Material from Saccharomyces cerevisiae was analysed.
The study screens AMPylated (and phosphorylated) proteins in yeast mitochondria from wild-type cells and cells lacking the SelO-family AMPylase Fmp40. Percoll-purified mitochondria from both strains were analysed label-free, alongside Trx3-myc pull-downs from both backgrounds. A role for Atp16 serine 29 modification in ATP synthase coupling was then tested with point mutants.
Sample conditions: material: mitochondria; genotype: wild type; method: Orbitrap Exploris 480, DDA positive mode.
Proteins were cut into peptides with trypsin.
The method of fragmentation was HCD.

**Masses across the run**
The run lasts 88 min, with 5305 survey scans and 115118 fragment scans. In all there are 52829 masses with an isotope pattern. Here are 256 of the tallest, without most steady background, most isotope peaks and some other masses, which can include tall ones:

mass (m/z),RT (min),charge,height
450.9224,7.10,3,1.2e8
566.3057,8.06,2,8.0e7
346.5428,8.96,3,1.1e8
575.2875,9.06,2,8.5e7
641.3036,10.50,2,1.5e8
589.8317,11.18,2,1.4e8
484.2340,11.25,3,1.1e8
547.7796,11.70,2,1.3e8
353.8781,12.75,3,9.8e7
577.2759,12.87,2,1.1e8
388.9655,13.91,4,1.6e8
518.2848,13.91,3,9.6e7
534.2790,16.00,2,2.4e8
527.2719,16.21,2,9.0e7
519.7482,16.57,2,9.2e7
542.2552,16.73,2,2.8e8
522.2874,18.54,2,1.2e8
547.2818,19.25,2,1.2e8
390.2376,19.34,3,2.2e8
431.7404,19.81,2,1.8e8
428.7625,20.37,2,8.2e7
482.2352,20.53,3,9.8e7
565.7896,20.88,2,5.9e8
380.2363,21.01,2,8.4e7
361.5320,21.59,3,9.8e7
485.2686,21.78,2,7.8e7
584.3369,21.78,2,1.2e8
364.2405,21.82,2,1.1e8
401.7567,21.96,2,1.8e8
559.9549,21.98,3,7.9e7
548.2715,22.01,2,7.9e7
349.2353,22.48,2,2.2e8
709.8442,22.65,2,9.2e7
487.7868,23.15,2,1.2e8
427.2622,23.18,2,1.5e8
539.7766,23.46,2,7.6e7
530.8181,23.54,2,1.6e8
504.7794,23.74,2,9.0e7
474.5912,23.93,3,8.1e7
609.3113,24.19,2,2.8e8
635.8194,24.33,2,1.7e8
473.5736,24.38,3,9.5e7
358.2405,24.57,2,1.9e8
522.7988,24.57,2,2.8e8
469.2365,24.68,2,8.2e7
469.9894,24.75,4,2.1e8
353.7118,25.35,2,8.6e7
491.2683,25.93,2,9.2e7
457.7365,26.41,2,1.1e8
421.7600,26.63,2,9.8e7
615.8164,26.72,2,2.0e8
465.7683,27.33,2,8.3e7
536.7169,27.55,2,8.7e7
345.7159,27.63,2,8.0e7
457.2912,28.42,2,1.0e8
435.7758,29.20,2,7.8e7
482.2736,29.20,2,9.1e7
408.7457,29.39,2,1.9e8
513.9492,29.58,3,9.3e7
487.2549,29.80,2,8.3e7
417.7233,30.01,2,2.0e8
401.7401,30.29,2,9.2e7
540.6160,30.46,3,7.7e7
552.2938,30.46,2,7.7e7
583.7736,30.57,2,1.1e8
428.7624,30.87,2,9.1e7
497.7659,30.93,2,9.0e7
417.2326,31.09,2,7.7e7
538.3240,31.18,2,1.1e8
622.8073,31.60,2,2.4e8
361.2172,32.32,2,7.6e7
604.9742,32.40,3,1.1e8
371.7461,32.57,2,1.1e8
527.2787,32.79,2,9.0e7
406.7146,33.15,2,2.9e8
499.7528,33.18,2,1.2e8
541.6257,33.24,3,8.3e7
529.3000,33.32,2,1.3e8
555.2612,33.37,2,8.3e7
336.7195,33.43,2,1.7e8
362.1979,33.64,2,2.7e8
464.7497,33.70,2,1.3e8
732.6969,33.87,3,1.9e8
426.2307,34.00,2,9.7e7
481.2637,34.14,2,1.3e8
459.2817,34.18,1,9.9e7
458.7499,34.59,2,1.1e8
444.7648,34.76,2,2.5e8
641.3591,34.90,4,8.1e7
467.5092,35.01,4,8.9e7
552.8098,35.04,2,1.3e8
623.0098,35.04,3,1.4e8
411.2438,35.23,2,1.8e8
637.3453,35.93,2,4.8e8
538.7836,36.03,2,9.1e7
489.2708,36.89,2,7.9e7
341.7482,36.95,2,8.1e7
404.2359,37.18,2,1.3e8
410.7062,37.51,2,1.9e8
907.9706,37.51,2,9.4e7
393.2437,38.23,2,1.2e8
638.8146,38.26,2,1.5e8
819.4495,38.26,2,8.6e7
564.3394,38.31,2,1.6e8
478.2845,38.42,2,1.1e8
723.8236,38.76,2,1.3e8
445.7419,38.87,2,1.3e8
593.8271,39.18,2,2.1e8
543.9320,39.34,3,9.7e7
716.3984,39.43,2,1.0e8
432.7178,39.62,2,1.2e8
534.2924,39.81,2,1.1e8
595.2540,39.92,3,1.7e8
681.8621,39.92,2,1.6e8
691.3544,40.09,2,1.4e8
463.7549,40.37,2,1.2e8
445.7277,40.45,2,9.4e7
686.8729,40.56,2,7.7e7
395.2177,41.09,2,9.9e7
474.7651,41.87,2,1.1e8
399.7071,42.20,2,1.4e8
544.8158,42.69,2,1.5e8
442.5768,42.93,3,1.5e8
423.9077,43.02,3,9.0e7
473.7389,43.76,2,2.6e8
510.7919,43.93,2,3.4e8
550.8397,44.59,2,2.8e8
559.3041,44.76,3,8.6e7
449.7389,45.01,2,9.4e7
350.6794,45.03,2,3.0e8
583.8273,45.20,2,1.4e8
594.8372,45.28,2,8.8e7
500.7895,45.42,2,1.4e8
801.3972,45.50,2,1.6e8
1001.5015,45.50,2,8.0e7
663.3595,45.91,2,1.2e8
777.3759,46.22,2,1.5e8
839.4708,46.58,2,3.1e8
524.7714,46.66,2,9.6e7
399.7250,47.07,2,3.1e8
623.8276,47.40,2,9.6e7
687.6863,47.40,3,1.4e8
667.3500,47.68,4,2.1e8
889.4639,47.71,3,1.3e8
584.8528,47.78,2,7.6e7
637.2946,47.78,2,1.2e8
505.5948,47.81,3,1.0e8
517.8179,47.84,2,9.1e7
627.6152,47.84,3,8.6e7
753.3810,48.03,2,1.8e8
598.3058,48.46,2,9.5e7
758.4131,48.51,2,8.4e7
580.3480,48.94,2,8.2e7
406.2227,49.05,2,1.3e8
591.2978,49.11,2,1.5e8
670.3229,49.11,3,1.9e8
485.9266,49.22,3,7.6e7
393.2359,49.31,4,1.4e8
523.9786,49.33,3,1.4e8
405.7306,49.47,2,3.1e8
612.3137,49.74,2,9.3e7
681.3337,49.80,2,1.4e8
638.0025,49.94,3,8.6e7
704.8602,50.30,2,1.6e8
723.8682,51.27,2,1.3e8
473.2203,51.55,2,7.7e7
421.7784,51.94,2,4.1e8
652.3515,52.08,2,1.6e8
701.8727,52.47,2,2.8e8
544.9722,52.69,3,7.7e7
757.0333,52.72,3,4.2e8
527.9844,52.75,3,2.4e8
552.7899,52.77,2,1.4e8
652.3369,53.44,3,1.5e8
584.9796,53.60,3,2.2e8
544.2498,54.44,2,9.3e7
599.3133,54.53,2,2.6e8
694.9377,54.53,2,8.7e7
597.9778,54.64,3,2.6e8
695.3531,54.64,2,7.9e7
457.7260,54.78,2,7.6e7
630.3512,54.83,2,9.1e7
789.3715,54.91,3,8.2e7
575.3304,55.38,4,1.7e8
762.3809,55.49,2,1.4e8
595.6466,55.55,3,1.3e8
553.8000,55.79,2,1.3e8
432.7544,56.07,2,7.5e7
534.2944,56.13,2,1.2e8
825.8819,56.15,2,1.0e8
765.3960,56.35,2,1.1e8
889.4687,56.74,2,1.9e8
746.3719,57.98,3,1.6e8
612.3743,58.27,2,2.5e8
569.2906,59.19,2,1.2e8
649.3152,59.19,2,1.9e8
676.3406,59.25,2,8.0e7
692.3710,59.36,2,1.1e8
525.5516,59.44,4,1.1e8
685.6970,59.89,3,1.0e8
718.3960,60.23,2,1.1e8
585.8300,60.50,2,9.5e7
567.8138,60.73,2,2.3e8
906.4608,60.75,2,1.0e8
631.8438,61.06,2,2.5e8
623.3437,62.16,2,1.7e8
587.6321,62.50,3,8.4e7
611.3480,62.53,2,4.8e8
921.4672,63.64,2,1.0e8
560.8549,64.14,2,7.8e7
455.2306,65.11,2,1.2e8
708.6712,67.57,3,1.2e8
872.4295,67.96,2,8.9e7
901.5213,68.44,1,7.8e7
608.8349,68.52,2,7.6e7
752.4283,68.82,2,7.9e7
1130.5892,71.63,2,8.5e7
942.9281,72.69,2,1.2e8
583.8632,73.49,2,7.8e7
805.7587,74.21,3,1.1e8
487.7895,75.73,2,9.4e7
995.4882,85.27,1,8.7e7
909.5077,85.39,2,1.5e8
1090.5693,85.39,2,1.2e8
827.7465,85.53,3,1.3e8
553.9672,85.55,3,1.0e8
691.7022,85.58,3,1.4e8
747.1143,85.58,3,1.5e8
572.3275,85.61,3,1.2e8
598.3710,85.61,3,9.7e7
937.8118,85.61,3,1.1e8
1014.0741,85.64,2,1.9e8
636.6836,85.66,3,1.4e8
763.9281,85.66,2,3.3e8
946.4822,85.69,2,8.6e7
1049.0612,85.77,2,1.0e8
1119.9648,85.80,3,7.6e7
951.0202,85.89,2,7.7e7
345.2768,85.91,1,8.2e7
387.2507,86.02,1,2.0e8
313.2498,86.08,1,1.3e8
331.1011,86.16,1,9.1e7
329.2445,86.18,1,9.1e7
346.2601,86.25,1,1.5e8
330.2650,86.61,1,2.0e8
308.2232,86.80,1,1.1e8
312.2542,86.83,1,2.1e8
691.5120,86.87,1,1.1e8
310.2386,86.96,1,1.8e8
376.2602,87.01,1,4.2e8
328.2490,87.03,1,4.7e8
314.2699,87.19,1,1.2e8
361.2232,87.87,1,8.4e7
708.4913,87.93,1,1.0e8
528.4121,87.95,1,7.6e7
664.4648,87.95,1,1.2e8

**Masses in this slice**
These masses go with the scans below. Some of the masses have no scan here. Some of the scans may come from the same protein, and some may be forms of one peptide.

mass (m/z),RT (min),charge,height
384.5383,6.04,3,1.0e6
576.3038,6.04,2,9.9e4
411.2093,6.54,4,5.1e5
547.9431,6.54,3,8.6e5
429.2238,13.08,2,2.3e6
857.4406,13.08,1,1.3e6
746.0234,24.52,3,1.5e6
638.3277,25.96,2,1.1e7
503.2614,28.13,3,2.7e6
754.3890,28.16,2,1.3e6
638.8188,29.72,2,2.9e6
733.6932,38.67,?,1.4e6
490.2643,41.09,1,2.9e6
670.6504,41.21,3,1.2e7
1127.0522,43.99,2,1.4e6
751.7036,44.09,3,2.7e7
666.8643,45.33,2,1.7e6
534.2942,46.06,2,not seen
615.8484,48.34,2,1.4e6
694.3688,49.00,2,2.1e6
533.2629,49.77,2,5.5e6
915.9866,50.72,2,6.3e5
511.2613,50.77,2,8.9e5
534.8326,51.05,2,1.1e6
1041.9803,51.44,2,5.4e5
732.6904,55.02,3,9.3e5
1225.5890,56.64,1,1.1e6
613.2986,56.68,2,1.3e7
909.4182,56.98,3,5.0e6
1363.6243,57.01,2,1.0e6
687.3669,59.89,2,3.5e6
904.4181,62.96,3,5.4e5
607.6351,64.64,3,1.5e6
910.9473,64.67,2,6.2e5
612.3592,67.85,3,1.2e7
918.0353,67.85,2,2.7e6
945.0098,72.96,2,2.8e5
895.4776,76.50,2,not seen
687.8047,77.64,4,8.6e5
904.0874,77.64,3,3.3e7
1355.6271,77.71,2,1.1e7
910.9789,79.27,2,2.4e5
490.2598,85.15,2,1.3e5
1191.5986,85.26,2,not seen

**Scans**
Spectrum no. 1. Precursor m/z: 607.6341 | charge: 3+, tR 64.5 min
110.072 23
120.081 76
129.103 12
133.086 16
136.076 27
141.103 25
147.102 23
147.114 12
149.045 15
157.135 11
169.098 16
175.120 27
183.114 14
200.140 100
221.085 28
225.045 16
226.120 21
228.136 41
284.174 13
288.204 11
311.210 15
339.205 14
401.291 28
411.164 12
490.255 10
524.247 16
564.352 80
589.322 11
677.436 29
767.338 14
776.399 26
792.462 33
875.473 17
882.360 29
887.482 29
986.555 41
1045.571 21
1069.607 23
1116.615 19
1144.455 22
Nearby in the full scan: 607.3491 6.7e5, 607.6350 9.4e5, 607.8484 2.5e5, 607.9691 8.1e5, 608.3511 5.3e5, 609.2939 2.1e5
Matched peaks: 110.072 [immonium H], 120.081 [immonium F], 136.076 [immonium Y], 175.120 [y1+], 228.136 [internal-LGG], 288.204 [y2+], 401.291 [y3+], 411.164 [b4+], 524.247 [b5+], 564.352 [y4+], 677.436 [y5+], 767.338 [b8+], 792.462 [y6+], 882.360 [b9+], 1144.455 [b11+]
Top candidate: GDTHLGGEDFDIYLLR (prob. 99%)
Source protein: Import motor subunit, mitochondrial (SSC1, P0CS90)

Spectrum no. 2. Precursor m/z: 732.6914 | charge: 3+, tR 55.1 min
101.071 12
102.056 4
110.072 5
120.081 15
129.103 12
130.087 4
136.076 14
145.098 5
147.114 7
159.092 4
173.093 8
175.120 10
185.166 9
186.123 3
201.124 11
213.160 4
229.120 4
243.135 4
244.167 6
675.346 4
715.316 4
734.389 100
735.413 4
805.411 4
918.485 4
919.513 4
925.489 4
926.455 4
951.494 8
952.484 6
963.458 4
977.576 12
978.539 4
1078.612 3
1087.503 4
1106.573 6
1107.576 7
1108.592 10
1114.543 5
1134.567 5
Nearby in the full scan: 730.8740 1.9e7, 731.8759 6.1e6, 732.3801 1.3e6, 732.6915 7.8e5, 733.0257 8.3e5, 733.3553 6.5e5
Matched peaks: 102.056 [immonium E], 129.103 [y1-H2O+], 130.087 [y1-NH3+], 136.076 [immonium Y], 147.114 [y1+], 159.092 [immonium W], 244.167 [y2+], 735.413 [y6+], 951.494 [y8+]
Top candidate: KNVLWDENNMSEYLTNPK as its M+1 isotope (prob. 60%)
Source protein: Cytochrome c isoform 1 (CYC1, P00044), if the peptide is right

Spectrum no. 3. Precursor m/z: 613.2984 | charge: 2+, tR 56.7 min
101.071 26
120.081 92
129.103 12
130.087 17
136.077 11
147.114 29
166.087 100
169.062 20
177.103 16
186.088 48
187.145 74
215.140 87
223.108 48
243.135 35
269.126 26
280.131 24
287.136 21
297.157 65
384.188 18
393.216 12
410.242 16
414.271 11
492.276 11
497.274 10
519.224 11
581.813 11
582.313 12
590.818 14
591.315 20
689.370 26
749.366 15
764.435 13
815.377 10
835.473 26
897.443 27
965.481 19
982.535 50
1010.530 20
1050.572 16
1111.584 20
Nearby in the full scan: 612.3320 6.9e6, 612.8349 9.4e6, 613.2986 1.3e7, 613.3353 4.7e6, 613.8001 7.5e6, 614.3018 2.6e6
Matched peaks: 101.071 [immonium Q], 120.081 [immonium F], 136.077 [immonium Y], 166.087 [y1+], 169.062 [b2-NH3+], 186.088 [b2+], 223.108 [y2+], 269.126 [b3-H2O+], 280.131 [y3+], 287.136 [b3+], 297.157 [internal-PAQ], 384.188 [internal-SPAQ], 393.216 [y4+], 410.242 [internal-PAQI], 519.224 [b5-H2O+], 689.370 [y7+], 815.377 [b8-H2O+]
Top candidate: GQTYSPAQIGGF (prob. 99%)
Source protein: Import motor subunit, mitochondrial (SSC1, P0CS90)

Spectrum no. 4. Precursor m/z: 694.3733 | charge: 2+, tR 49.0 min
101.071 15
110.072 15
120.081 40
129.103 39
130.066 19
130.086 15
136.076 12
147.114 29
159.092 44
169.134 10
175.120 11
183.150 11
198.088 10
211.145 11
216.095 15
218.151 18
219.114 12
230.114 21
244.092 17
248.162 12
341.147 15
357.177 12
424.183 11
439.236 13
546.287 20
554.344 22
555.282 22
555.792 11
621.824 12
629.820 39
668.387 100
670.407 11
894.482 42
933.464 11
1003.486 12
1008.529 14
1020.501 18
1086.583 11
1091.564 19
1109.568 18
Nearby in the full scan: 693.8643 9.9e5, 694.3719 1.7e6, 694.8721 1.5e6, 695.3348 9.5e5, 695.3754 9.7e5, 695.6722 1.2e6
Matched peaks: 101.071 [immonium Q], 120.081 [immonium F], 341.147 [internal-NPE], 439.236 [b8-NH3++], 546.287 [b10-H2O++], 554.344 [b5+], 555.282 [b10++], 668.387 [b6+], 894.482 [b8+], 933.464 [y8+], 1008.529 [b9+], 1091.564 [b10-H2O+], 1109.568 [b10+]
Top candidate: RQAVVNPENTLF (prob. 99%)
Source protein: Import motor subunit, mitochondrial (SSC1, P0CS90)

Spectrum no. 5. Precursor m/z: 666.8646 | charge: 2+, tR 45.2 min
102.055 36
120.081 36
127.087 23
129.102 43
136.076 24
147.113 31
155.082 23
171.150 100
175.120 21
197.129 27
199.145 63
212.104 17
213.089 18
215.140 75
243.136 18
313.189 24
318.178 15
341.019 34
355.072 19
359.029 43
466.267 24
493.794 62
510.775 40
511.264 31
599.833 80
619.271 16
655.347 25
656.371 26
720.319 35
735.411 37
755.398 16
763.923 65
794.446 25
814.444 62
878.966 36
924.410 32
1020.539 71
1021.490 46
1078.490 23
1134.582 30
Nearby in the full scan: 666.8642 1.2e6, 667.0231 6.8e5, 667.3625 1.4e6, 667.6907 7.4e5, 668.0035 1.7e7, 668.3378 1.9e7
Matched peaks: 102.055 [immonium E], 120.081 [immonium F], 129.102 [y1-H2O+], 147.113 [y1+], 171.150 [a2+], 199.145 [b2+], 313.189 [b3+], 466.267 [y4+], 510.775 [y9++], 794.446 [y7+], 1020.539 [y9+], 1134.582 [y10+]
Top candidate: VVNPENTLFATK (prob. 85%)
Source protein: Import motor subunit, mitochondrial (SSC1, P0CS90)

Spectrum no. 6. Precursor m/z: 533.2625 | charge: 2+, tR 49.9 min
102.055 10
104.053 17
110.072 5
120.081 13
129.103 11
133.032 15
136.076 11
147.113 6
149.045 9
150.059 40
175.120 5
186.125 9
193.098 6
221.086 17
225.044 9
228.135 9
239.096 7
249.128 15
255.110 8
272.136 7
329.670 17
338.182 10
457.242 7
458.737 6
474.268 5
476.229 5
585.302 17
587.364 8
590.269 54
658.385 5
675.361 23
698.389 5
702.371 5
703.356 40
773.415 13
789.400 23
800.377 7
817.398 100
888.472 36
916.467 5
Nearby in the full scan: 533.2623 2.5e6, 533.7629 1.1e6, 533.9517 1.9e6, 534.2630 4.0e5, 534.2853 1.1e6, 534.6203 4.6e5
Matched peaks: 104.053 [immonium M], 120.081 [immonium F], 150.059 [y1+], 228.135 [internal-NL], 249.128 [y2+], 255.110 [b2-NH3+], 272.136 [b2+], 458.737 [b8++], 476.229 [b4+], 590.269 [b5+], 675.361 [a6+], 703.356 [b6+], 789.400 [a7+], 800.377 [b7-NH3+], 817.398 [b7+], 888.472 [a8+], 916.467 [b8+]
Top candidate: DRFGNLNVM (prob. 99%)
Source protein: ATP synthase subunit d, mitochondrial (ATP7, P30902)

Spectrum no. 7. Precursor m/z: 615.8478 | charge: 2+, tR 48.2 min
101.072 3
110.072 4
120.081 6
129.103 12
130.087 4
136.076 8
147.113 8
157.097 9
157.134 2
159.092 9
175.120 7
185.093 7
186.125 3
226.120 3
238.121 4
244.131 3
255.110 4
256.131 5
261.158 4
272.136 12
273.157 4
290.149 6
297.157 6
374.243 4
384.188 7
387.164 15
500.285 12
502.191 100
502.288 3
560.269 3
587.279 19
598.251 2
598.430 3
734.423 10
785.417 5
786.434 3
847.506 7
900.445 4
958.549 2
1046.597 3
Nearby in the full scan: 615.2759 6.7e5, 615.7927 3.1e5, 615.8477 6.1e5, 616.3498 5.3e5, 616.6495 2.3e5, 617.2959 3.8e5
Matched peaks: 101.072 [immonium Q], 120.081 [immonium F], 129.103 [y1-H2O+], 130.087 [y1-NH3+], 147.113 [y1+], 157.097 [a2+], 185.093 [b2+], 238.121 [b3-H2O+], 244.131 [y2-NH3+], 256.131 [b3+], 261.158 [y2+], 297.157 [internal-PAQ], 374.243 [y3+], 384.188 [b4+], 734.423 [y7+], 847.506 [y8+], 958.549 [y9-NH3+], 1046.597 [y10+]
Top candidate: SPAQIGGFVLNK (prob. 99%)
Source protein: Import motor subunit, mitochondrial (SSC1, P0CS90)

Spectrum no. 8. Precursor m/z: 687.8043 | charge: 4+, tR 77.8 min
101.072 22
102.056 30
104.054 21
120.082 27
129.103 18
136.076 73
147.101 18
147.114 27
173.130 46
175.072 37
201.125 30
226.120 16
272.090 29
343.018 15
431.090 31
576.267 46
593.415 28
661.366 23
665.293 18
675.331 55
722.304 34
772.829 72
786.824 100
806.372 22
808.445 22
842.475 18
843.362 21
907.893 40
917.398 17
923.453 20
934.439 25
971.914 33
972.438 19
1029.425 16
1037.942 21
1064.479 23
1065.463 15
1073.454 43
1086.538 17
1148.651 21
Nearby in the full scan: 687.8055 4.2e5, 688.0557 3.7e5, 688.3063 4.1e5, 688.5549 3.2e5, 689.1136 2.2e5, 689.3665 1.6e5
Matched peaks: 101.072 [immonium Q], 102.056 [immonium E], 104.054 [immonium M], 129.103 [y1-H2O+], 147.114 [y1+], 175.072 [a2+], 272.090 [b3-H2O+], 576.267 [y5+], 675.331 [y6+], 806.372 [y7+], 917.398 [y8-NH3+], 934.439 [y8+], 1029.425 [y19-NH3++], 1037.942 [y19++], 1073.454 [y20++]
Top candidate: DSSITVAGSSGLSENEIEQMVNDAEK with a calcium ion in place of two protons (+37.947 Da); the site is not settled (prob. 40%)
Source protein: Import motor subunit, mitochondrial (SSC1, P0CS90), if the peptide is right

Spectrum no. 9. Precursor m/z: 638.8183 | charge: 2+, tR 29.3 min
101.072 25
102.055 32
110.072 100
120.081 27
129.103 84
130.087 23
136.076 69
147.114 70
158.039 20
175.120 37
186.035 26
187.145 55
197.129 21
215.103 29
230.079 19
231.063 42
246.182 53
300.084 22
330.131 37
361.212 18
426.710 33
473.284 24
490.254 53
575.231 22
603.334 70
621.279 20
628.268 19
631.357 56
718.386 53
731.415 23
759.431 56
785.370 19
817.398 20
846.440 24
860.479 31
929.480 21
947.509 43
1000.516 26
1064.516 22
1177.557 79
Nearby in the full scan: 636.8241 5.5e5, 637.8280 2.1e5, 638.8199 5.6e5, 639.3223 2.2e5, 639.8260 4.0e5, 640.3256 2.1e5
Matched peaks: 102.055 [immonium E], 129.103 [y1-H2O+], 130.087 [y1-NH3+], 147.114 [y1+], 215.103 [b2+], 246.182 [y2+], 330.131 [b3+], 361.212 [y3+], 490.254 [y4+], 575.231 [b6+], 603.334 [y5+], 759.431 [y7+], 860.479 [y8+], 947.509 [y9+], 1177.557 [y11+]
Top candidate: VN(+0.98)DSTGVIEDVK (prob. 99%)
Source protein: Iron sulfur cluster assembly protein 1, mitochondrial (ISU1, Q03020)

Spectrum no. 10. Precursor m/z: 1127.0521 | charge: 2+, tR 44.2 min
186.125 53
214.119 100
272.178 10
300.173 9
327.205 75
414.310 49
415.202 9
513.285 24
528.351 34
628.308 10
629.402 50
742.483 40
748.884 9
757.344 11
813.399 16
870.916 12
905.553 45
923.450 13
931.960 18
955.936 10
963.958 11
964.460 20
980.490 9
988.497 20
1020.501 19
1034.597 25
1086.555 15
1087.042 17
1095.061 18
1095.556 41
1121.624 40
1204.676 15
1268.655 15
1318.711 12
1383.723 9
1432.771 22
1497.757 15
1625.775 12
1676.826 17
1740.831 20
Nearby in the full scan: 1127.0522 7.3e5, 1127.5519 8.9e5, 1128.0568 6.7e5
Matched peaks: 186.125 [a2+], 214.119 [b2+], 272.178 [internal-LW-CO], 300.173 [internal-LW], 327.205 [b3+], 414.310 [y3+], 415.202 [internal-LWD], 513.285 [b4+], 528.351 [y4+], 628.308 [b5+], 629.402 [y5+], 742.483 [y6+], 748.884 [y12++], 757.344 [b6+], 813.399 [y13++], 870.916 [y14++], 905.553 [y7+], 931.960 [y15-CH4SO++], 963.958 [y15++], 964.460 [y15++ 13C], 988.497 [y16-CH4SO++], 1020.501 [y16++], 1034.597 [y8+], 1095.061 [parent-CH4SO++], 1095.556 [parent-CH4SO++ 13C], 1121.624 [y9+], 1268.655 [y10+], 1318.711 [y11-CH4SO+], 1625.775 [y13+], 1676.826 [y14-CH4SO+], 1740.831 [y14+]
Top candidate: NVLWDENNM(+15.99)SEYLTNPK(+42.05)K (prob. 85%)
Source protein: Cytochrome c isoform 1 (CYC1, P00044)

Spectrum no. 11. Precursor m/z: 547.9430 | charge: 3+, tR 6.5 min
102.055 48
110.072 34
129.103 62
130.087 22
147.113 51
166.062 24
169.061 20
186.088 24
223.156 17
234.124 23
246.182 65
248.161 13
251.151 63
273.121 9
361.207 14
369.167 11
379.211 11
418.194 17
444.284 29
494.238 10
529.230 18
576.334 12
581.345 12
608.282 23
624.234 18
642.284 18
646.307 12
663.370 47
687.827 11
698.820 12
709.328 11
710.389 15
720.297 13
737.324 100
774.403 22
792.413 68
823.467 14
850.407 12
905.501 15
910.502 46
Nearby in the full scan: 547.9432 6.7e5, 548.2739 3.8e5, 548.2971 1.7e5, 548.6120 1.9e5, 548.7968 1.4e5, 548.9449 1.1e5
Matched peaks: 102.055 [immonium E], 110.072 [immonium H], 129.103 [y1-H2O+], 130.087 [y1-NH3+], 147.113 [y1+], 223.156 [a2+], 246.182 [y2+], 251.151 [b2+], 361.207 [y3+], 369.167 [b6++], 379.211 [b3+], 418.194 [internal-SSKD], 494.238 [b4+], 576.334 [y5+], 608.282 [b5+], 663.370 [y6+], 687.827 [y12-NH3++], 698.820 [b12++], 709.328 [a6+], 720.297 [b6-NH3+], 737.324 [b6+], 774.403 [y7-H2O+], 792.413 [y7+], 850.407 [b7+], 905.501 [y8+]
Top candidate: LHQDNEIESSKDVK (prob. 99%)
Source protein: Succinate dehydrogenase assembly factor 3, mitochondrial (SDH7, Q04401)

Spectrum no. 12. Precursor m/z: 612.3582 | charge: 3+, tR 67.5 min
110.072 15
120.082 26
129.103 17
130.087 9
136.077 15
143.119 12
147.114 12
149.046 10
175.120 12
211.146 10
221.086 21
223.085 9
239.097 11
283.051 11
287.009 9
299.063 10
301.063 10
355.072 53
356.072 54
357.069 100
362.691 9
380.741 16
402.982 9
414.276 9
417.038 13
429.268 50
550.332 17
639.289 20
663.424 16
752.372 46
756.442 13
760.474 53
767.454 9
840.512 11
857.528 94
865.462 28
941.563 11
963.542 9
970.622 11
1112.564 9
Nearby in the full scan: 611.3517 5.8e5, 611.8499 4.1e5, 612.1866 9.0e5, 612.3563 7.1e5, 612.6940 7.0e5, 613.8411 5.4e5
Matched peaks: 110.072 [immonium H], 136.077 [immonium Y], 175.120 [y1+], 211.146 [internal-LP], 380.741 [y6++], 429.268 [y7++], 550.332 [y4+], 639.289 [b6+], 663.424 [y5+], 752.372 [b7+], 760.474 [y6+], 857.528 [y7+], 865.462 [b8+], 970.622 [y8+]
Top candidate: ATHNSQLLLPPLVLYR (prob. 99%)
Source protein: Succinate dehydrogenase assembly factor 3, mitochondrial (SDH7, Q04401)

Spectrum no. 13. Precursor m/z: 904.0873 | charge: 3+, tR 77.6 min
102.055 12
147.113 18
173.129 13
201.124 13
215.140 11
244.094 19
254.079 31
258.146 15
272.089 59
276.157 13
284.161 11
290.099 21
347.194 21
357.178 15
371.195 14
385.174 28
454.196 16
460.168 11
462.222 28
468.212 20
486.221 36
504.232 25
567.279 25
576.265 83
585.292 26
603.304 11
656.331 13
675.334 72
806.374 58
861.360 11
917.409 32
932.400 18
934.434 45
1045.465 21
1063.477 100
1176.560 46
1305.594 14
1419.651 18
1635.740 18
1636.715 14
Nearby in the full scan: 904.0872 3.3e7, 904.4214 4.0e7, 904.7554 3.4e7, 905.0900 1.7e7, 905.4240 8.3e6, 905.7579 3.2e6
Matched peaks: 102.055 [immonium E], 147.113 [y1+], 173.129 [internal-SI-CO], 201.124 [internal-SI], 215.140 [internal-IT], 244.094 [internal-EN], 258.146 [y2-H2O+], 272.089 [b3-H2O+], 276.157 [y2+], 290.099 [b3+], 347.194 [y3+], 357.178 [internal-NEI], 371.195 [internal-IEQ], 385.174 [b4-H2O+], 460.168 [internal-SENE], 462.222 [y4+], 486.221 [b5-H2O+], 504.232 [b5+], 576.265 [y5+], 585.292 [b6-H2O+], 603.304 [b6+], 656.331 [b7-H2O+], 675.334 [y6+], 806.374 [y7+], 917.409 [y8-NH3+], 934.434 [y8+], 1045.465 [y9-H2O+], 1063.477 [y9+], 1176.560 [y10+], 1305.594 [y11+], 1419.651 [y12+]
Top candidate: DSSITVAGSSGLSENEIEQMVNDAEK (prob. 99%)
Source protein: Import motor subunit, mitochondrial (SSC1, P0CS90)

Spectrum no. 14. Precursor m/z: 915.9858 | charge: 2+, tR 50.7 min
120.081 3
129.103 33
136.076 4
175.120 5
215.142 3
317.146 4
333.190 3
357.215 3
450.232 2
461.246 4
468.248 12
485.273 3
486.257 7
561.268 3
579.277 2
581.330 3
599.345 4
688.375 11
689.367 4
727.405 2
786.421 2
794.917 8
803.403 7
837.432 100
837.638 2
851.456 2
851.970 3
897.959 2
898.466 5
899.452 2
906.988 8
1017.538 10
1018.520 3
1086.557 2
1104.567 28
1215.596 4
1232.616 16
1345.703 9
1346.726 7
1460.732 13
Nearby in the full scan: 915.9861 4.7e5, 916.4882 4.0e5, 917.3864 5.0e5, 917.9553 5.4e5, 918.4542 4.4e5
Matched peaks: 175.120 [y1+], 215.142 [a2+], 317.146 [internal-QST], 333.190 [y3+], 357.215 [internal-LKD], 450.232 [y8-NH3++], 461.246 [y4+], 468.248 [b4-H2O+], 485.273 [internal-KDLQ], 486.257 [b4+], 581.330 [b5-H2O+], 599.345 [b5+], 688.375 [y6+], 727.405 [b6+], 794.917 [y14++], 803.403 [y7+], 851.456 [y15++], 898.466 [b8-NH3+], 899.452 [y8-NH3+], 906.988 [parent-H2O++], 1017.538 [y9+], 1086.557 [y10-H2O+], 1104.567 [y10+], 1215.596 [y11-NH3+], 1232.616 [y11+], 1345.703 [y12+], 1460.732 [y13+]
Top candidate: ELKDLQSTLDNIQSAR (prob. 99%)
Source protein: ATP synthase subunit d, mitochondrial (ATP7, P30902)

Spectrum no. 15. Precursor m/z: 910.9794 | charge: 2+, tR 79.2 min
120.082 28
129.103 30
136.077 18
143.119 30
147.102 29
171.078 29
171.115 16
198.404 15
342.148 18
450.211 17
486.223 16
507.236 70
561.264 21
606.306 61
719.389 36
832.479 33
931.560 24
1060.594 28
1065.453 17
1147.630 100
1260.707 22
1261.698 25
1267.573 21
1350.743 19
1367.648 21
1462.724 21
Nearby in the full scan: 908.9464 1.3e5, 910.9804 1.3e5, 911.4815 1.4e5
Matched peaks: 143.119 [a2+], 171.115 [b2+], 450.211 [y4+], 507.236 [y5+], 561.264 [b6+], 606.306 [y6+], 719.389 [y7+], 832.479 [y8+], 931.560 [y9+], 1060.594 [y10+], 1147.630 [y11+], 1260.707 [y12+]
Top candidate: GLSTSDISEVLLVGGMSR (prob. 99%)
Source protein: Import motor subunit, mitochondrial (SSC1, P0CS90)

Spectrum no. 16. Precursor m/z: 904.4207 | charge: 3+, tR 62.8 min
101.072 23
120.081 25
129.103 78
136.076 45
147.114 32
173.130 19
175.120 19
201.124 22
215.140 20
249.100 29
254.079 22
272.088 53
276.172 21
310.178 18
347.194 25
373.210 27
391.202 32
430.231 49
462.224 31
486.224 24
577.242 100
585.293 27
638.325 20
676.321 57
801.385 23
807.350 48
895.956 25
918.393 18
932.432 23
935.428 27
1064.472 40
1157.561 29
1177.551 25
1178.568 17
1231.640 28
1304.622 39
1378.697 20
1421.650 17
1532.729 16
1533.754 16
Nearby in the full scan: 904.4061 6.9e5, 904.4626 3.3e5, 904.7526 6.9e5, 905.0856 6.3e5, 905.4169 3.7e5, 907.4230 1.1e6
Compared with scan 13, this peptide measures about 1.00 Da heavier. Shared peaks include that scan's y1+, y3+ and y4+. Shifted by that mass: that scan's y6+ to 676.321, y8+ to 935.428, y9+ to 1064.472, y10+ to 1177.551.
Matched peaks: 101.072 [immonium Q], 129.103 [y1-H2O+], 147.114 [y1+], 173.130 [internal-SI-CO], 201.124 [internal-SI], 215.140 [internal-IT], 272.088 [b3-H2O+], 347.194 [y3+], 462.224 [y4+], 486.224 [b5-H2O+], 577.242 [y5+], 585.293 [b6-H2O+], 676.321 [y6+], 807.350 [y7+], 918.393 [y8-NH3+], 935.428 [y8+], 1064.472 [y9+], 1177.551 [y10+]
Top candidate: DSSITVAGSSGLSENEIEQMVN(+0.98)DAEK (prob. 90%)
Source protein: Import motor subunit, mitochondrial (SSC1, P0CS90)

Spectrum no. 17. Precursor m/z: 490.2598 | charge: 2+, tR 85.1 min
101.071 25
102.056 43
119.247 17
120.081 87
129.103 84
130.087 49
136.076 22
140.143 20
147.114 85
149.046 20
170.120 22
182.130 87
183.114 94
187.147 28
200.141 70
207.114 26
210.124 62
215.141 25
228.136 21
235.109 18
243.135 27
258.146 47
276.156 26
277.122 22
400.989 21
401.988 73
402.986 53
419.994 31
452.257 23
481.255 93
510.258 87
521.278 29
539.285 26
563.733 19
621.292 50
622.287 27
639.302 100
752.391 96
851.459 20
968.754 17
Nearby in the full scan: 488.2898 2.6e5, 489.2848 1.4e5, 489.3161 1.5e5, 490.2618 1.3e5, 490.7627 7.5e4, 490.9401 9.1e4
Matched peaks: 101.071 [a1+], 102.056 [immonium E], 120.081 [immonium F], 129.103 [y1-H2O+], 130.087 [y1-NH3+], 147.114 [y1+], 200.141 [a2+], 207.114 [internal-SF-CO], 210.124 [b2-H2O+], 215.141 [internal-IE-CO], 228.136 [b2+], 235.109 [internal-SF], 243.135 [internal-IE], 258.146 [y2-H2O+], 276.156 [y2+], 277.122 [internal-FE], 452.257 [b4-H2O+], 481.255 [parent-H2O++], 510.258 [y4+], 539.285 [b5-H2O+], 621.292 [y5-H2O+], 622.287 [y5-NH3+], 639.302 [y5+], 752.391 [y6+], 851.459 [y7+]
Top candidate: QVIESFEK (prob. 99%)
Source protein: ATP synthase subunit d, mitochondrial (ATP7, P30902)

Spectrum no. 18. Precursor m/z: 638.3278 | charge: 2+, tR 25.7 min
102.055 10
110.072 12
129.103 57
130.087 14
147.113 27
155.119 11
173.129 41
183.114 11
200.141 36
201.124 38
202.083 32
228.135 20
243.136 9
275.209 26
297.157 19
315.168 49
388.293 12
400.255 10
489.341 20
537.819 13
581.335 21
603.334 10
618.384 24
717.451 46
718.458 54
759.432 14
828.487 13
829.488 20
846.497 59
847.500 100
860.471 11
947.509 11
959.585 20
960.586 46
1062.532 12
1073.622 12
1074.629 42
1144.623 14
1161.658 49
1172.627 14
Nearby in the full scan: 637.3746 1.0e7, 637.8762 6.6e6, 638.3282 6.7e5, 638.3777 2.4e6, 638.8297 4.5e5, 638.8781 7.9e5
Against scan 9, the neutral mass is about 0.98 Da lighter. The peaks in common include that scan's y1+, y5+, y7+, y8+ and y9+.
Matched peaks: 102.055 [immonium E], 129.103 [y1-H2O+], 130.087 [y1-NH3+], 147.113 [y1+], 603.334 [y5+], 759.432 [y7+], 860.471 [y8+], 947.509 [y9+], 1062.532 [y10+]
Top candidate: VNDSTGVIEDVK (prob. 90%)
Source protein: Iron sulfur cluster assembly protein 1, mitochondrial (ISU1, Q03020)

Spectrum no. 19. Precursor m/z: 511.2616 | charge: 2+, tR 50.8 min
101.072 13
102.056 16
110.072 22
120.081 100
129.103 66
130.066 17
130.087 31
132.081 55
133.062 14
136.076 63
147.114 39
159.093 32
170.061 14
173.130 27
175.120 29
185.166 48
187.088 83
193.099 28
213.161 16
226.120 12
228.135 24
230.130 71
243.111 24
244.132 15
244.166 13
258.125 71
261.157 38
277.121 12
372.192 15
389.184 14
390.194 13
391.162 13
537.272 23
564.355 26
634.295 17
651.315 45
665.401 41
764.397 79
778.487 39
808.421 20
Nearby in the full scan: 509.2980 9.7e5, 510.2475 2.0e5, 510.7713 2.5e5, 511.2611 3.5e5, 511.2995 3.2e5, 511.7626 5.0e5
Matched peaks: 102.056 [immonium E], 120.081 [immonium F], 129.103 [y1-H2O+], 130.087 [y1-NH3+], 147.114 [y1+], 159.093 [immonium W], 228.135 [internal-LN], 230.130 [a2+], 244.132 [y2-NH3+], 258.125 [b2+], 261.157 [y2+], 277.121 [internal-FE], 372.192 [y3-H2O+], 390.194 [y3+], 391.162 [internal-NFE], 537.272 [y4+], 634.295 [y5-NH3+], 651.315 [y5+], 764.397 [y6+]
Top candidate: AWLNFENK (prob. 99%)
Source protein: Intron-encoded DNA endonuclease aI4 (AI4, P03878)

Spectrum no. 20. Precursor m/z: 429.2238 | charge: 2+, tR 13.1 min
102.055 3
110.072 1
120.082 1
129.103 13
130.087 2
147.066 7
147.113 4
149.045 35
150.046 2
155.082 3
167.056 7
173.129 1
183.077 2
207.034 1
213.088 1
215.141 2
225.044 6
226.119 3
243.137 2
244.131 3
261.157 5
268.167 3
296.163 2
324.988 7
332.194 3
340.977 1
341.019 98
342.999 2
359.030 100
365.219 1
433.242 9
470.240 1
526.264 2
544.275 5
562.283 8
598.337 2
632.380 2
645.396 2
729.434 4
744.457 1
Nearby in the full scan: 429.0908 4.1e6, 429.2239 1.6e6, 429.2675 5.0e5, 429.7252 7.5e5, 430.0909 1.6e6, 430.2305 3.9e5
Matched peaks: 102.055 [immonium E], 129.103 [y1-H2O+], 130.087 [y1-NH3+], 147.113 [y1+], 155.082 [a2+], 183.077 [b2+], 244.131 [y2-NH3+], 261.157 [y2+], 268.167 [a3+], 296.163 [b3+], 332.194 [y3+], 433.242 [y4+], 544.275 [y5-H2O+], 562.283 [y5+]
Top candidate: (-17.03)-QAIETANK (prob. 90%)
Source protein: Import motor subunit, mitochondrial (SSC1, P0CS90)

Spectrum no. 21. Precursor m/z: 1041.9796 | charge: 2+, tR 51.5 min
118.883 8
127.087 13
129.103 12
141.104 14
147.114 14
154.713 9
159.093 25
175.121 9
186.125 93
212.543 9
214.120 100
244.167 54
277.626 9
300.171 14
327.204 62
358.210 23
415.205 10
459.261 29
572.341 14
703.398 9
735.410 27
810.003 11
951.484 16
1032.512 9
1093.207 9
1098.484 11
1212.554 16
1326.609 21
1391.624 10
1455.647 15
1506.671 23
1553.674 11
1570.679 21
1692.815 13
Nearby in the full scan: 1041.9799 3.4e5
Relative to scan 10, the neutral mass is about 170.15 Da lighter. Recurring here: scan 10's b2+ and b3+. Shifted by that mass: that scan's y3+ to 244.167 (y2+ here), y4+ to 358.210 (y3+ here), y5+ to 459.261 (y4+ here), y6+ to 572.341 (y5+ here), y7+ to 735.410 (y6+ here).
Matched peaks: 129.103 [y1-H2O+], 147.114 [y1+], 159.093 [immonium W], 186.125 [a2+], 214.120 [b2+], 244.167 [y2+], 300.171 [internal-LW], 327.204 [b3+], 358.210 [y3+], 459.261 [y4+], 572.341 [y5+], 735.410 [y6+], 951.484 [y8+], 1212.554 [y10+], 1326.609 [y11+], 1455.647 [y12+], 1506.671 [y13-CH4SO+], 1570.679 [y13+]
Top candidate: NVLWDENNM(+15.99)SEYLTNPK (prob. 99%)
Source protein: Cytochrome c isoform 1 (CYC1, P00044)

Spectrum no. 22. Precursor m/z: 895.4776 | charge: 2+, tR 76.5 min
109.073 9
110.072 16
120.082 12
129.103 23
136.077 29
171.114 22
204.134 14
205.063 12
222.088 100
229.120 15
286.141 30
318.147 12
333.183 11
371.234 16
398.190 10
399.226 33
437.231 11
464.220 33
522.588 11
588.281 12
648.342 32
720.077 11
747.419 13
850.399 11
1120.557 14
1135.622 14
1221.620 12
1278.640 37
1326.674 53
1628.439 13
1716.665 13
Matched peaks: 129.103 [y1-H2O+], 171.114 [b2+], 204.134 [y2+], 286.141 [internal-GID], 333.183 [y3+], 399.226 [b4+], 464.220 [y4+], 648.342 [y6+], 747.419 [y7+], 1221.620 [y12+], 1278.640 [y13+]
Top candidate: IGIDLGTTNSAVAIMEGK (prob. 99%)
Source protein: Import motor subunit, mitochondrial (SSC1, P0CS90) (or a close relative)

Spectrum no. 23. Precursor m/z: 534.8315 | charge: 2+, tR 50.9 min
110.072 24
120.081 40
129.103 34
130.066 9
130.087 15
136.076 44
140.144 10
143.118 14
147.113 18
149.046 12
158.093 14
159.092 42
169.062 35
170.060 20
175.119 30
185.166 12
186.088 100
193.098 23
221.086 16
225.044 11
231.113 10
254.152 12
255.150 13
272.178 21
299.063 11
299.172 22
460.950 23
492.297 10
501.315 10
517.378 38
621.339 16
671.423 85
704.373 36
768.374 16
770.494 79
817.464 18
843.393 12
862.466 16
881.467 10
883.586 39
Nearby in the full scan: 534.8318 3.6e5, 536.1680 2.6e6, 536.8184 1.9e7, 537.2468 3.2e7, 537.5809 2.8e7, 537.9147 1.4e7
Matched peaks: 158.093 [a2+], 169.062 [b2-NH3+], 175.119 [y1+], 186.088 [b2+], 299.172 [b3+], 501.315 [y4+], 671.423 [y6+], 770.494 [y7+]
Top candidate: GQIVGLNVLR (prob. 99%)
Source protein: Import motor subunit, mitochondrial (SSC1, P0CS90)

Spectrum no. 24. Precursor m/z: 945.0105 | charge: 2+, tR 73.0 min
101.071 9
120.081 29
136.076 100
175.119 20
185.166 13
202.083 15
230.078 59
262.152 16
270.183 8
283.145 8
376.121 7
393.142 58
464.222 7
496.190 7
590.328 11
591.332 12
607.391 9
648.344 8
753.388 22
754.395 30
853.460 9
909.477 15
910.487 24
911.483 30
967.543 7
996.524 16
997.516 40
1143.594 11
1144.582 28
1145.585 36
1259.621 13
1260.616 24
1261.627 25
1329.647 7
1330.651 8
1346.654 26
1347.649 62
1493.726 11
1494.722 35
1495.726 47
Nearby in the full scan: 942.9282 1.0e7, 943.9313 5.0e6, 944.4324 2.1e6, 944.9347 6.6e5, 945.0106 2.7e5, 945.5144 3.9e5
Against scan 22, the neutral mass is about 99.07 Da heavier. Shared peaks include that scan's y4+ and y6+. Moved by the same mass: scan 22's b2+ to 270.183 (b3+ here).
Matched peaks: 185.166 [a2+], 270.183 [b3+], 464.222 [y4+], 648.344 [y6+], 1260.616 [y13-H2O+], 1261.627 [y13-NH3+]
Top candidate: VIGIDLGTTNSAVAIMEGK (prob. 50%)
Source protein: Import motor subunit, mitochondrial (SSC1, P0CS90) (or a close relative), if the peptide is right

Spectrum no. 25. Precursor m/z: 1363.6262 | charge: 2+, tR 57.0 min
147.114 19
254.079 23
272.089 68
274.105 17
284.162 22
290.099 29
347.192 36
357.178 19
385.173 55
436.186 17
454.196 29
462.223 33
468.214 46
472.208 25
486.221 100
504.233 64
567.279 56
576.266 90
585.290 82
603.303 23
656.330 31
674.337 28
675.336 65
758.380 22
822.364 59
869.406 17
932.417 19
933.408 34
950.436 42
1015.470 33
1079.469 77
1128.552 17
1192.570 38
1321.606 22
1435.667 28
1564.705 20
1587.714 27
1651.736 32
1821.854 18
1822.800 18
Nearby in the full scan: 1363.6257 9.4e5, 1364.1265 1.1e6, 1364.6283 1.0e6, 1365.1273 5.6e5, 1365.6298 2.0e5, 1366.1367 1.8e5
Relative to scan 13, the neutral mass is about 16.00 Da heavier. The peaks in common include scan 13's b3+, b5+, b6+, y1+, y3+, y4+, y5+ and y6+. Moved by the same mass: scan 13's y7+ to 822.364, y8+ to 950.436, y9+ to 1079.469, y10+ to 1192.570, y11+ to 1321.606.
Matched peaks: 147.114 [y1+], 272.089 [b3-H2O+], 290.099 [b3+], 347.192 [y3+], 357.178 [internal-NEI], 385.173 [b4-H2O+], 462.223 [y4+], 486.221 [b5-H2O+], 504.233 [b5+], 576.266 [y5+], 585.290 [b6-H2O+], 603.303 [b6+], 656.330 [b7-H2O+], 674.337 [b7+], 675.336 [y6+], 822.364 [y7+], 932.417 [y8-H2O+], 933.408 [y8-NH3+], 950.436 [y8+], 1015.470 [y9-CH4SO+], 1079.469 [y9+], 1192.570 [y10+], 1321.606 [y11+], 1435.667 [y12+], 1564.705 [y13+], 1587.714 [y14-CH4SO+], 1651.736 [y14+], 1821.854 [y16+]
Top candidate: DSSITVAGSSGLSENEIEQM(+15.99)VNDAEK (prob. 99%)
Source protein: Import motor subunit, mitochondrial (SSC1, P0CS90)

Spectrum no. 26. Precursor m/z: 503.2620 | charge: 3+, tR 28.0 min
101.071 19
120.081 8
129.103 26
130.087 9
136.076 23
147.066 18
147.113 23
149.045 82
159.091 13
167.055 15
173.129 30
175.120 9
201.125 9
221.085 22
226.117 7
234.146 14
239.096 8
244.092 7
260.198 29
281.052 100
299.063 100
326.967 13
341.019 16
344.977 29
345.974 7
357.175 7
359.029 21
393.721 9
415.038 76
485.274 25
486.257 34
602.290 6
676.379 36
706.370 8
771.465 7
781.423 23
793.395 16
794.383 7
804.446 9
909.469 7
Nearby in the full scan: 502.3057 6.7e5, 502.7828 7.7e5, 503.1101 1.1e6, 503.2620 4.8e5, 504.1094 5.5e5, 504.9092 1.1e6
Matched peaks: 129.103 [y1-H2O+], 130.087 [y1-NH3+], 147.113 [y1+], 159.091 [immonium W], 602.290 [b5+], 706.370 [y6+], 793.395 [y7+]
Top candidate: WKDATLSSETLEK (prob. 90%)
Source protein: Succinate dehydrogenase assembly factor 3, mitochondrial (SDH7, Q04401)

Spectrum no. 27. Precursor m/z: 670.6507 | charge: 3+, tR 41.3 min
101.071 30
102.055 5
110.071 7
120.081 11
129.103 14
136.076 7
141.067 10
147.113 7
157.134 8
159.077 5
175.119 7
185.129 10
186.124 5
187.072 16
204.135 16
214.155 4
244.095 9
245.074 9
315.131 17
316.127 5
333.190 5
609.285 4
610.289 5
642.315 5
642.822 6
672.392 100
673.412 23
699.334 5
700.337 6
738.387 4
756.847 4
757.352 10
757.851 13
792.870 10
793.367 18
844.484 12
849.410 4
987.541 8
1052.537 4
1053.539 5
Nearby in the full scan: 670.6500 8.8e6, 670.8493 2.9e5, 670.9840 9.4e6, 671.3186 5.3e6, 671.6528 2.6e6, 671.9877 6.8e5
Matched peaks: 101.071 [immonium Q], 102.055 [immonium E], 120.081 [immonium F], 129.103 [y1-H2O+], 147.113 [y1+], 159.077 [a2+], 186.124 [y2-H2O+], 187.072 [b2+], 204.135 [y2+], 315.131 [b3+], 609.285 [y5+], 756.847 [b14-H2O++], 1052.537 [y9+], 1053.539 [y9+ 13C]
Top candidate: ADQLANDTEN(+0.98)SIKEFEGK (prob. 40%) or ADQLANDTEN(+0.98)SLKEFEGK (prob. 40%)
Source protein: Import motor subunit, mitochondrial (SSC1, P0CS90) (or a close relative)

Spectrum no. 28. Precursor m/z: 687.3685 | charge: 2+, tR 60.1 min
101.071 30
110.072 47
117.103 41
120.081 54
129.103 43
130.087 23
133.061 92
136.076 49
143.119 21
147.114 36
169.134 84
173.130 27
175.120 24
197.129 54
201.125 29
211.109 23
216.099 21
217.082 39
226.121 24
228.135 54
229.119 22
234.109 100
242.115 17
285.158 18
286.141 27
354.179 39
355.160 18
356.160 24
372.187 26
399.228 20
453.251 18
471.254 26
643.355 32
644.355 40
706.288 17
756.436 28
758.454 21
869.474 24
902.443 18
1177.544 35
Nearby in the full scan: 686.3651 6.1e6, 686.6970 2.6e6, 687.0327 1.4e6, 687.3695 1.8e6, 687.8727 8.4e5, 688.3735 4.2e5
Matched peaks: 101.071 [immonium Q], 133.061 [y1+], 211.109 [b2-NH3+], 216.099 [y2-H2O+], 217.082 [y2-NH3+], 228.135 [b2+], 234.109 [y2+], 285.158 [b3+], 286.141 [internal-GID], 354.179 [b4-H2O+], 355.160 [b4-NH3+], 372.187 [b4+], 399.228 [internal-IGID], 453.251 [b5-H2O+], 471.254 [b5+], 869.474 [b9+]
Top candidate: VQGSVIGIDLGTTN (prob. 99%)
Source protein: Import motor subunit, mitochondrial (SSC1, P0CS90)

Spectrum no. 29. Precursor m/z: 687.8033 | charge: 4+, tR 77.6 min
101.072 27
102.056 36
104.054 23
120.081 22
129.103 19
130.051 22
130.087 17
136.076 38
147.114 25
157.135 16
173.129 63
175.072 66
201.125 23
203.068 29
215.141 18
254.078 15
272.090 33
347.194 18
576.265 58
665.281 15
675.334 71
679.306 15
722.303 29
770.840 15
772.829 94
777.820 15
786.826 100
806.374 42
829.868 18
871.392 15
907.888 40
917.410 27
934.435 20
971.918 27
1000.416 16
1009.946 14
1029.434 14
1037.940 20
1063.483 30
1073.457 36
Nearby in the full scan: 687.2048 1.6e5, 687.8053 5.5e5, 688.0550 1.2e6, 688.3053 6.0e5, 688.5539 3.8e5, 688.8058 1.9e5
Matched peaks: 101.072 [immonium Q], 102.056 [immonium E], 104.054 [immonium M], 129.103 [y1-H2O+], 130.087 [y1-NH3+], 147.114 [y1+], 173.129 [internal-SI-CO], 175.072 [a2+], 201.125 [internal-SI], 203.068 [b2+], 215.141 [internal-IT], 272.090 [b3-H2O+], 347.194 [y3+], 576.265 [y5+], 675.334 [y6+], 806.374 [y7+], 917.410 [y8-NH3+], 934.435 [y8+], 1000.416 [y18-H2O++], 1029.434 [y19-NH3++], 1037.940 [y19++], 1063.483 [y9+], 1073.457 [y20++]
Top candidate: DSSITVAGSSGLSENEIEQMVNDAEK, carrying a calcium ion in place of two protons (+37.947 Da) at an undetermined site (prob. 40%)
Source protein: Import motor subunit, mitochondrial (SSC1, P0CS90), if the peptide is right

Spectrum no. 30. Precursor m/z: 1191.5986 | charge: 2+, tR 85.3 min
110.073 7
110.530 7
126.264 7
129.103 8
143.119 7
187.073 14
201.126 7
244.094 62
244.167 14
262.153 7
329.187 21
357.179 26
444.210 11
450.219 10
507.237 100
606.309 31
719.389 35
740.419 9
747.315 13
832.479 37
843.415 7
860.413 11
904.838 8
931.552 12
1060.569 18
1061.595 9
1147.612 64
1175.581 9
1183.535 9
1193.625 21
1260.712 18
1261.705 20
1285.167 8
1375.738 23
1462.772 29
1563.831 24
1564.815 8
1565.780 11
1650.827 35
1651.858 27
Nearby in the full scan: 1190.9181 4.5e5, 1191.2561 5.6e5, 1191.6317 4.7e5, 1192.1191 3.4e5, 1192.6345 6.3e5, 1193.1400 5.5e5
Matched peaks: 129.103 [y1-H2O+], 187.073 [b2+], 244.094 [b3+], 244.167 [y2+], 357.179 [b4+], 444.210 [b5+], 747.315 [b8+], 860.413 [b9+]
Top candidate: DAGLSTSDISEVLLVGGM(+15.99)SRMPK as its M+3 isotope (prob. 50%) or DAGLSTSDISEVLLVGGMSRM(+15.99)PK as its M+3 isotope (prob. 30%)
Source protein: Import motor subunit, mitochondrial (SSC1, P0CS90), if the peptide is right

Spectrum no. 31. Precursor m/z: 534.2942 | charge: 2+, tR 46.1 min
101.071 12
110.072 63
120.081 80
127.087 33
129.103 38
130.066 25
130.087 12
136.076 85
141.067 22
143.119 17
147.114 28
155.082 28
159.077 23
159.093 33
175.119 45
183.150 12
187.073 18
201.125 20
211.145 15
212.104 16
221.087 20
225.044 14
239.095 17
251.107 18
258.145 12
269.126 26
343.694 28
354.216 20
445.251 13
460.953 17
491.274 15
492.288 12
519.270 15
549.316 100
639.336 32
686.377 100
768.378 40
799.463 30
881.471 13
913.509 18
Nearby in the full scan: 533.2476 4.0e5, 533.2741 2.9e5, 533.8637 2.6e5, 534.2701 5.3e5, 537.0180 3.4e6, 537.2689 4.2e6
Matched peaks: 110.072 [immonium H], 120.081 [immonium F], 127.087 [a2+], 155.082 [b2+], 175.119 [y1+], 212.104 [internal-PN], 269.126 [b3+], 343.694 [y6++], 491.274 [a5+], 492.288 [y4+], 519.270 [b5+], 549.316 [y5+], 686.377 [y6+], 799.463 [y7+], 913.509 [y8+]
Top candidate: GPNLHGIFGR (prob. 90%) or GPNLHGLFGR (prob. 10%)
Source protein: Cytochrome c isoform 1 (CYC1, P00044) (or a close relative)

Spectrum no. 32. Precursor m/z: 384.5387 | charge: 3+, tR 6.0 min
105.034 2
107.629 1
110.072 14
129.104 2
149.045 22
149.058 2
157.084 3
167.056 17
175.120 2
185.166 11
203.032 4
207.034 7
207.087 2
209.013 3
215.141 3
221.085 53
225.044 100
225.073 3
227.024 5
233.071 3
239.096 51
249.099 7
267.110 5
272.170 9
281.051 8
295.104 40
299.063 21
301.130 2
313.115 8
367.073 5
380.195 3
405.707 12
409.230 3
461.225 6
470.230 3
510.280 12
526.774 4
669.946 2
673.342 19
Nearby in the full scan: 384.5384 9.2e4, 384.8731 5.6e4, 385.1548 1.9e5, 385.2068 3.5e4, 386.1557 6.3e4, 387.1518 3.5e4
Matched peaks: 110.072 [immonium H], 175.120 [y1+], 185.166 [a2+], 272.170 [y2+], 405.707 [y6++], 409.230 [y3+], 461.225 [y7-H2O++], 470.230 [y7++], 510.280 [y4+], 526.774 [y8++], 673.342 [y5+]
Top candidate: VIEHYTHPR (prob. 99%)
Source protein: Iron sulfur cluster assembly protein 1, mitochondrial (ISU1, Q03020)

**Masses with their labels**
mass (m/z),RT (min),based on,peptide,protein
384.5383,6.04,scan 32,VIEHYTHPR,ISU1
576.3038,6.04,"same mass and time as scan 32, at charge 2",VIEHYTHPR,ISU1
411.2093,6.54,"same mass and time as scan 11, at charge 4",LHQDNEIESSKDVK,SDH7
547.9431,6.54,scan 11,LHQDNEIESSKDVK,SDH7
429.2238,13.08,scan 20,(-17.03)-QAIETANK,SSC1
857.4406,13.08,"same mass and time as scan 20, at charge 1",(-17.03)-QAIETANK,SSC1
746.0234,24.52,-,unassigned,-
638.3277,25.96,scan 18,VNDSTGVIEDVK,ISU1
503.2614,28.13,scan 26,WKDATLSSETLEK,SDH7
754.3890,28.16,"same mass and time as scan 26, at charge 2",WKDATLSSETLEK,SDH7
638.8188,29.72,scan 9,VN(+0.98)DSTGVIEDVK,ISU1
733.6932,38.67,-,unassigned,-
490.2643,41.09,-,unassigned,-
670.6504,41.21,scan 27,ADQLANDTEN(+0.98)SIKEFEGK (I or L uncertain),SSC1 (or a close relative)
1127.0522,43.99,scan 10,NVLWDENNM(+15.99)SEYLTNPK(+42.05)K,CYC1
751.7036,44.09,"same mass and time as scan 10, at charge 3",NVLWDENNM(+15.99)SEYLTNPK(+42.05)K,CYC1
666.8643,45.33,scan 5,VVNPENTLFATK,SSC1
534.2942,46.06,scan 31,GPNLHGIFGR,CYC1 (or a close relative)
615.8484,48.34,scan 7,SPAQIGGFVLNK,SSC1
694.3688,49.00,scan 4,RQAVVNPENTLF,SSC1
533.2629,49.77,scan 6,DRFGNLNVM,ATP7
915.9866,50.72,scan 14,ELKDLQSTLDNIQSAR,ATP7
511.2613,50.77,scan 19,AWLNFENK,AI4
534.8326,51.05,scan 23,GQIVGLNVLR,SSC1
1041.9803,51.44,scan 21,NVLWDENNM(+15.99)SEYLTNPK,CYC1
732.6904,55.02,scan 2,KNVLWDENNMSEYLTNPK as its M+1 isotope (uncertain),"CYC1, if the peptide is right"
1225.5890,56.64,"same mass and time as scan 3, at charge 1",GQTYSPAQIGGF,SSC1
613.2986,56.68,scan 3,GQTYSPAQIGGF,SSC1
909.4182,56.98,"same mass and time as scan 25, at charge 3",DSSITVAGSSGLSENEIEQM(+15.99)VNDAEK,SSC1
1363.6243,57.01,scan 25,DSSITVAGSSGLSENEIEQM(+15.99)VNDAEK,SSC1
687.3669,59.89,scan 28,VQGSVIGIDLGTTN,SSC1
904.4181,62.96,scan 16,DSSITVAGSSGLSENEIEQMVN(+0.98)DAEK,SSC1
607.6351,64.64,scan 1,GDTHLGGEDFDIYLLR,SSC1
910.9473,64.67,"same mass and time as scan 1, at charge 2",GDTHLGGEDFDIYLLR,SSC1
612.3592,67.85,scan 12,ATHNSQLLLPPLVLYR,SDH7
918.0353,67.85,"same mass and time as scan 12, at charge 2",ATHNSQLLLPPLVLYR,SDH7
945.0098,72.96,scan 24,VIGIDLGTTNSAVAIMEGK (uncertain),"SSC1 (or a close relative), if the peptide is right"
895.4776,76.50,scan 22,IGIDLGTTNSAVAIMEGK,SSC1 (or a close relative)
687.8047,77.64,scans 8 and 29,DSSITVAGSSGLSENEIEQMVNDAEK with a calcium ion in place of two protons (+37.947 Da); the site is not settled (only a guess),"SSC1, if the peptide is right"
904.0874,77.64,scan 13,DSSITVAGSSGLSENEIEQMVNDAEK,SSC1
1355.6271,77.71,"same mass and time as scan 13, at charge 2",DSSITVAGSSGLSENEIEQMVNDAEK,SSC1
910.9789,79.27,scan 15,GLSTSDISEVLLVGGMSR,SSC1
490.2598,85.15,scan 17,QVIESFEK,ATP7
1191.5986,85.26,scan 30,DAGLSTSDISEVLLVGGM(+15.99)SRMPK as its M+3 isotope (only a guess),"SSC1, if the peptide is right"

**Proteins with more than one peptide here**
- Scans 1, 3, 4, 5, 7, 13, 15, 16, 20, 22, 23, 25, 27 and 28: 12 peptides of Import motor subunit, mitochondrial (SSC1, P0CS90). These scans cover residues 28-50, 84-98, 135-150, 186-195, 246-261, 351-368, 519-544 and 554-579 of its 654 residues. 2 of the peptides could also come from a close relative. Scans 8, 24, 29 and 30 may belong here too.
- Scans 6, 14 and 17: 3 peptides of ATP synthase subunit d, mitochondrial (ATP7, P30902). These scans cover residues 91-98, 114-129 and 166-174 of its 174 residues.
- Scans 9, 18 and 32: 2 peptides of Iron sulfur cluster assembly protein 1, mitochondrial (ISU1, Q03020). These scans cover residues 39-47 and 79-90 of its 165 residues.
- Scans 10, 21 and 31: 3 peptides of Cytochrome c isoform 1 (CYC1, P00044). These scans cover residues 35-44 and 62-79 of its 109 residues. 1 of the peptides could also come from a close relative. Scan 2 may belong here too.
- Scans 11, 12 and 26: 3 peptides of Succinate dehydrogenase assembly factor 3, mitochondrial (SDH7, Q04401). These scans cover residues 13-28, 84-96 and 115-128 of its 133 residues.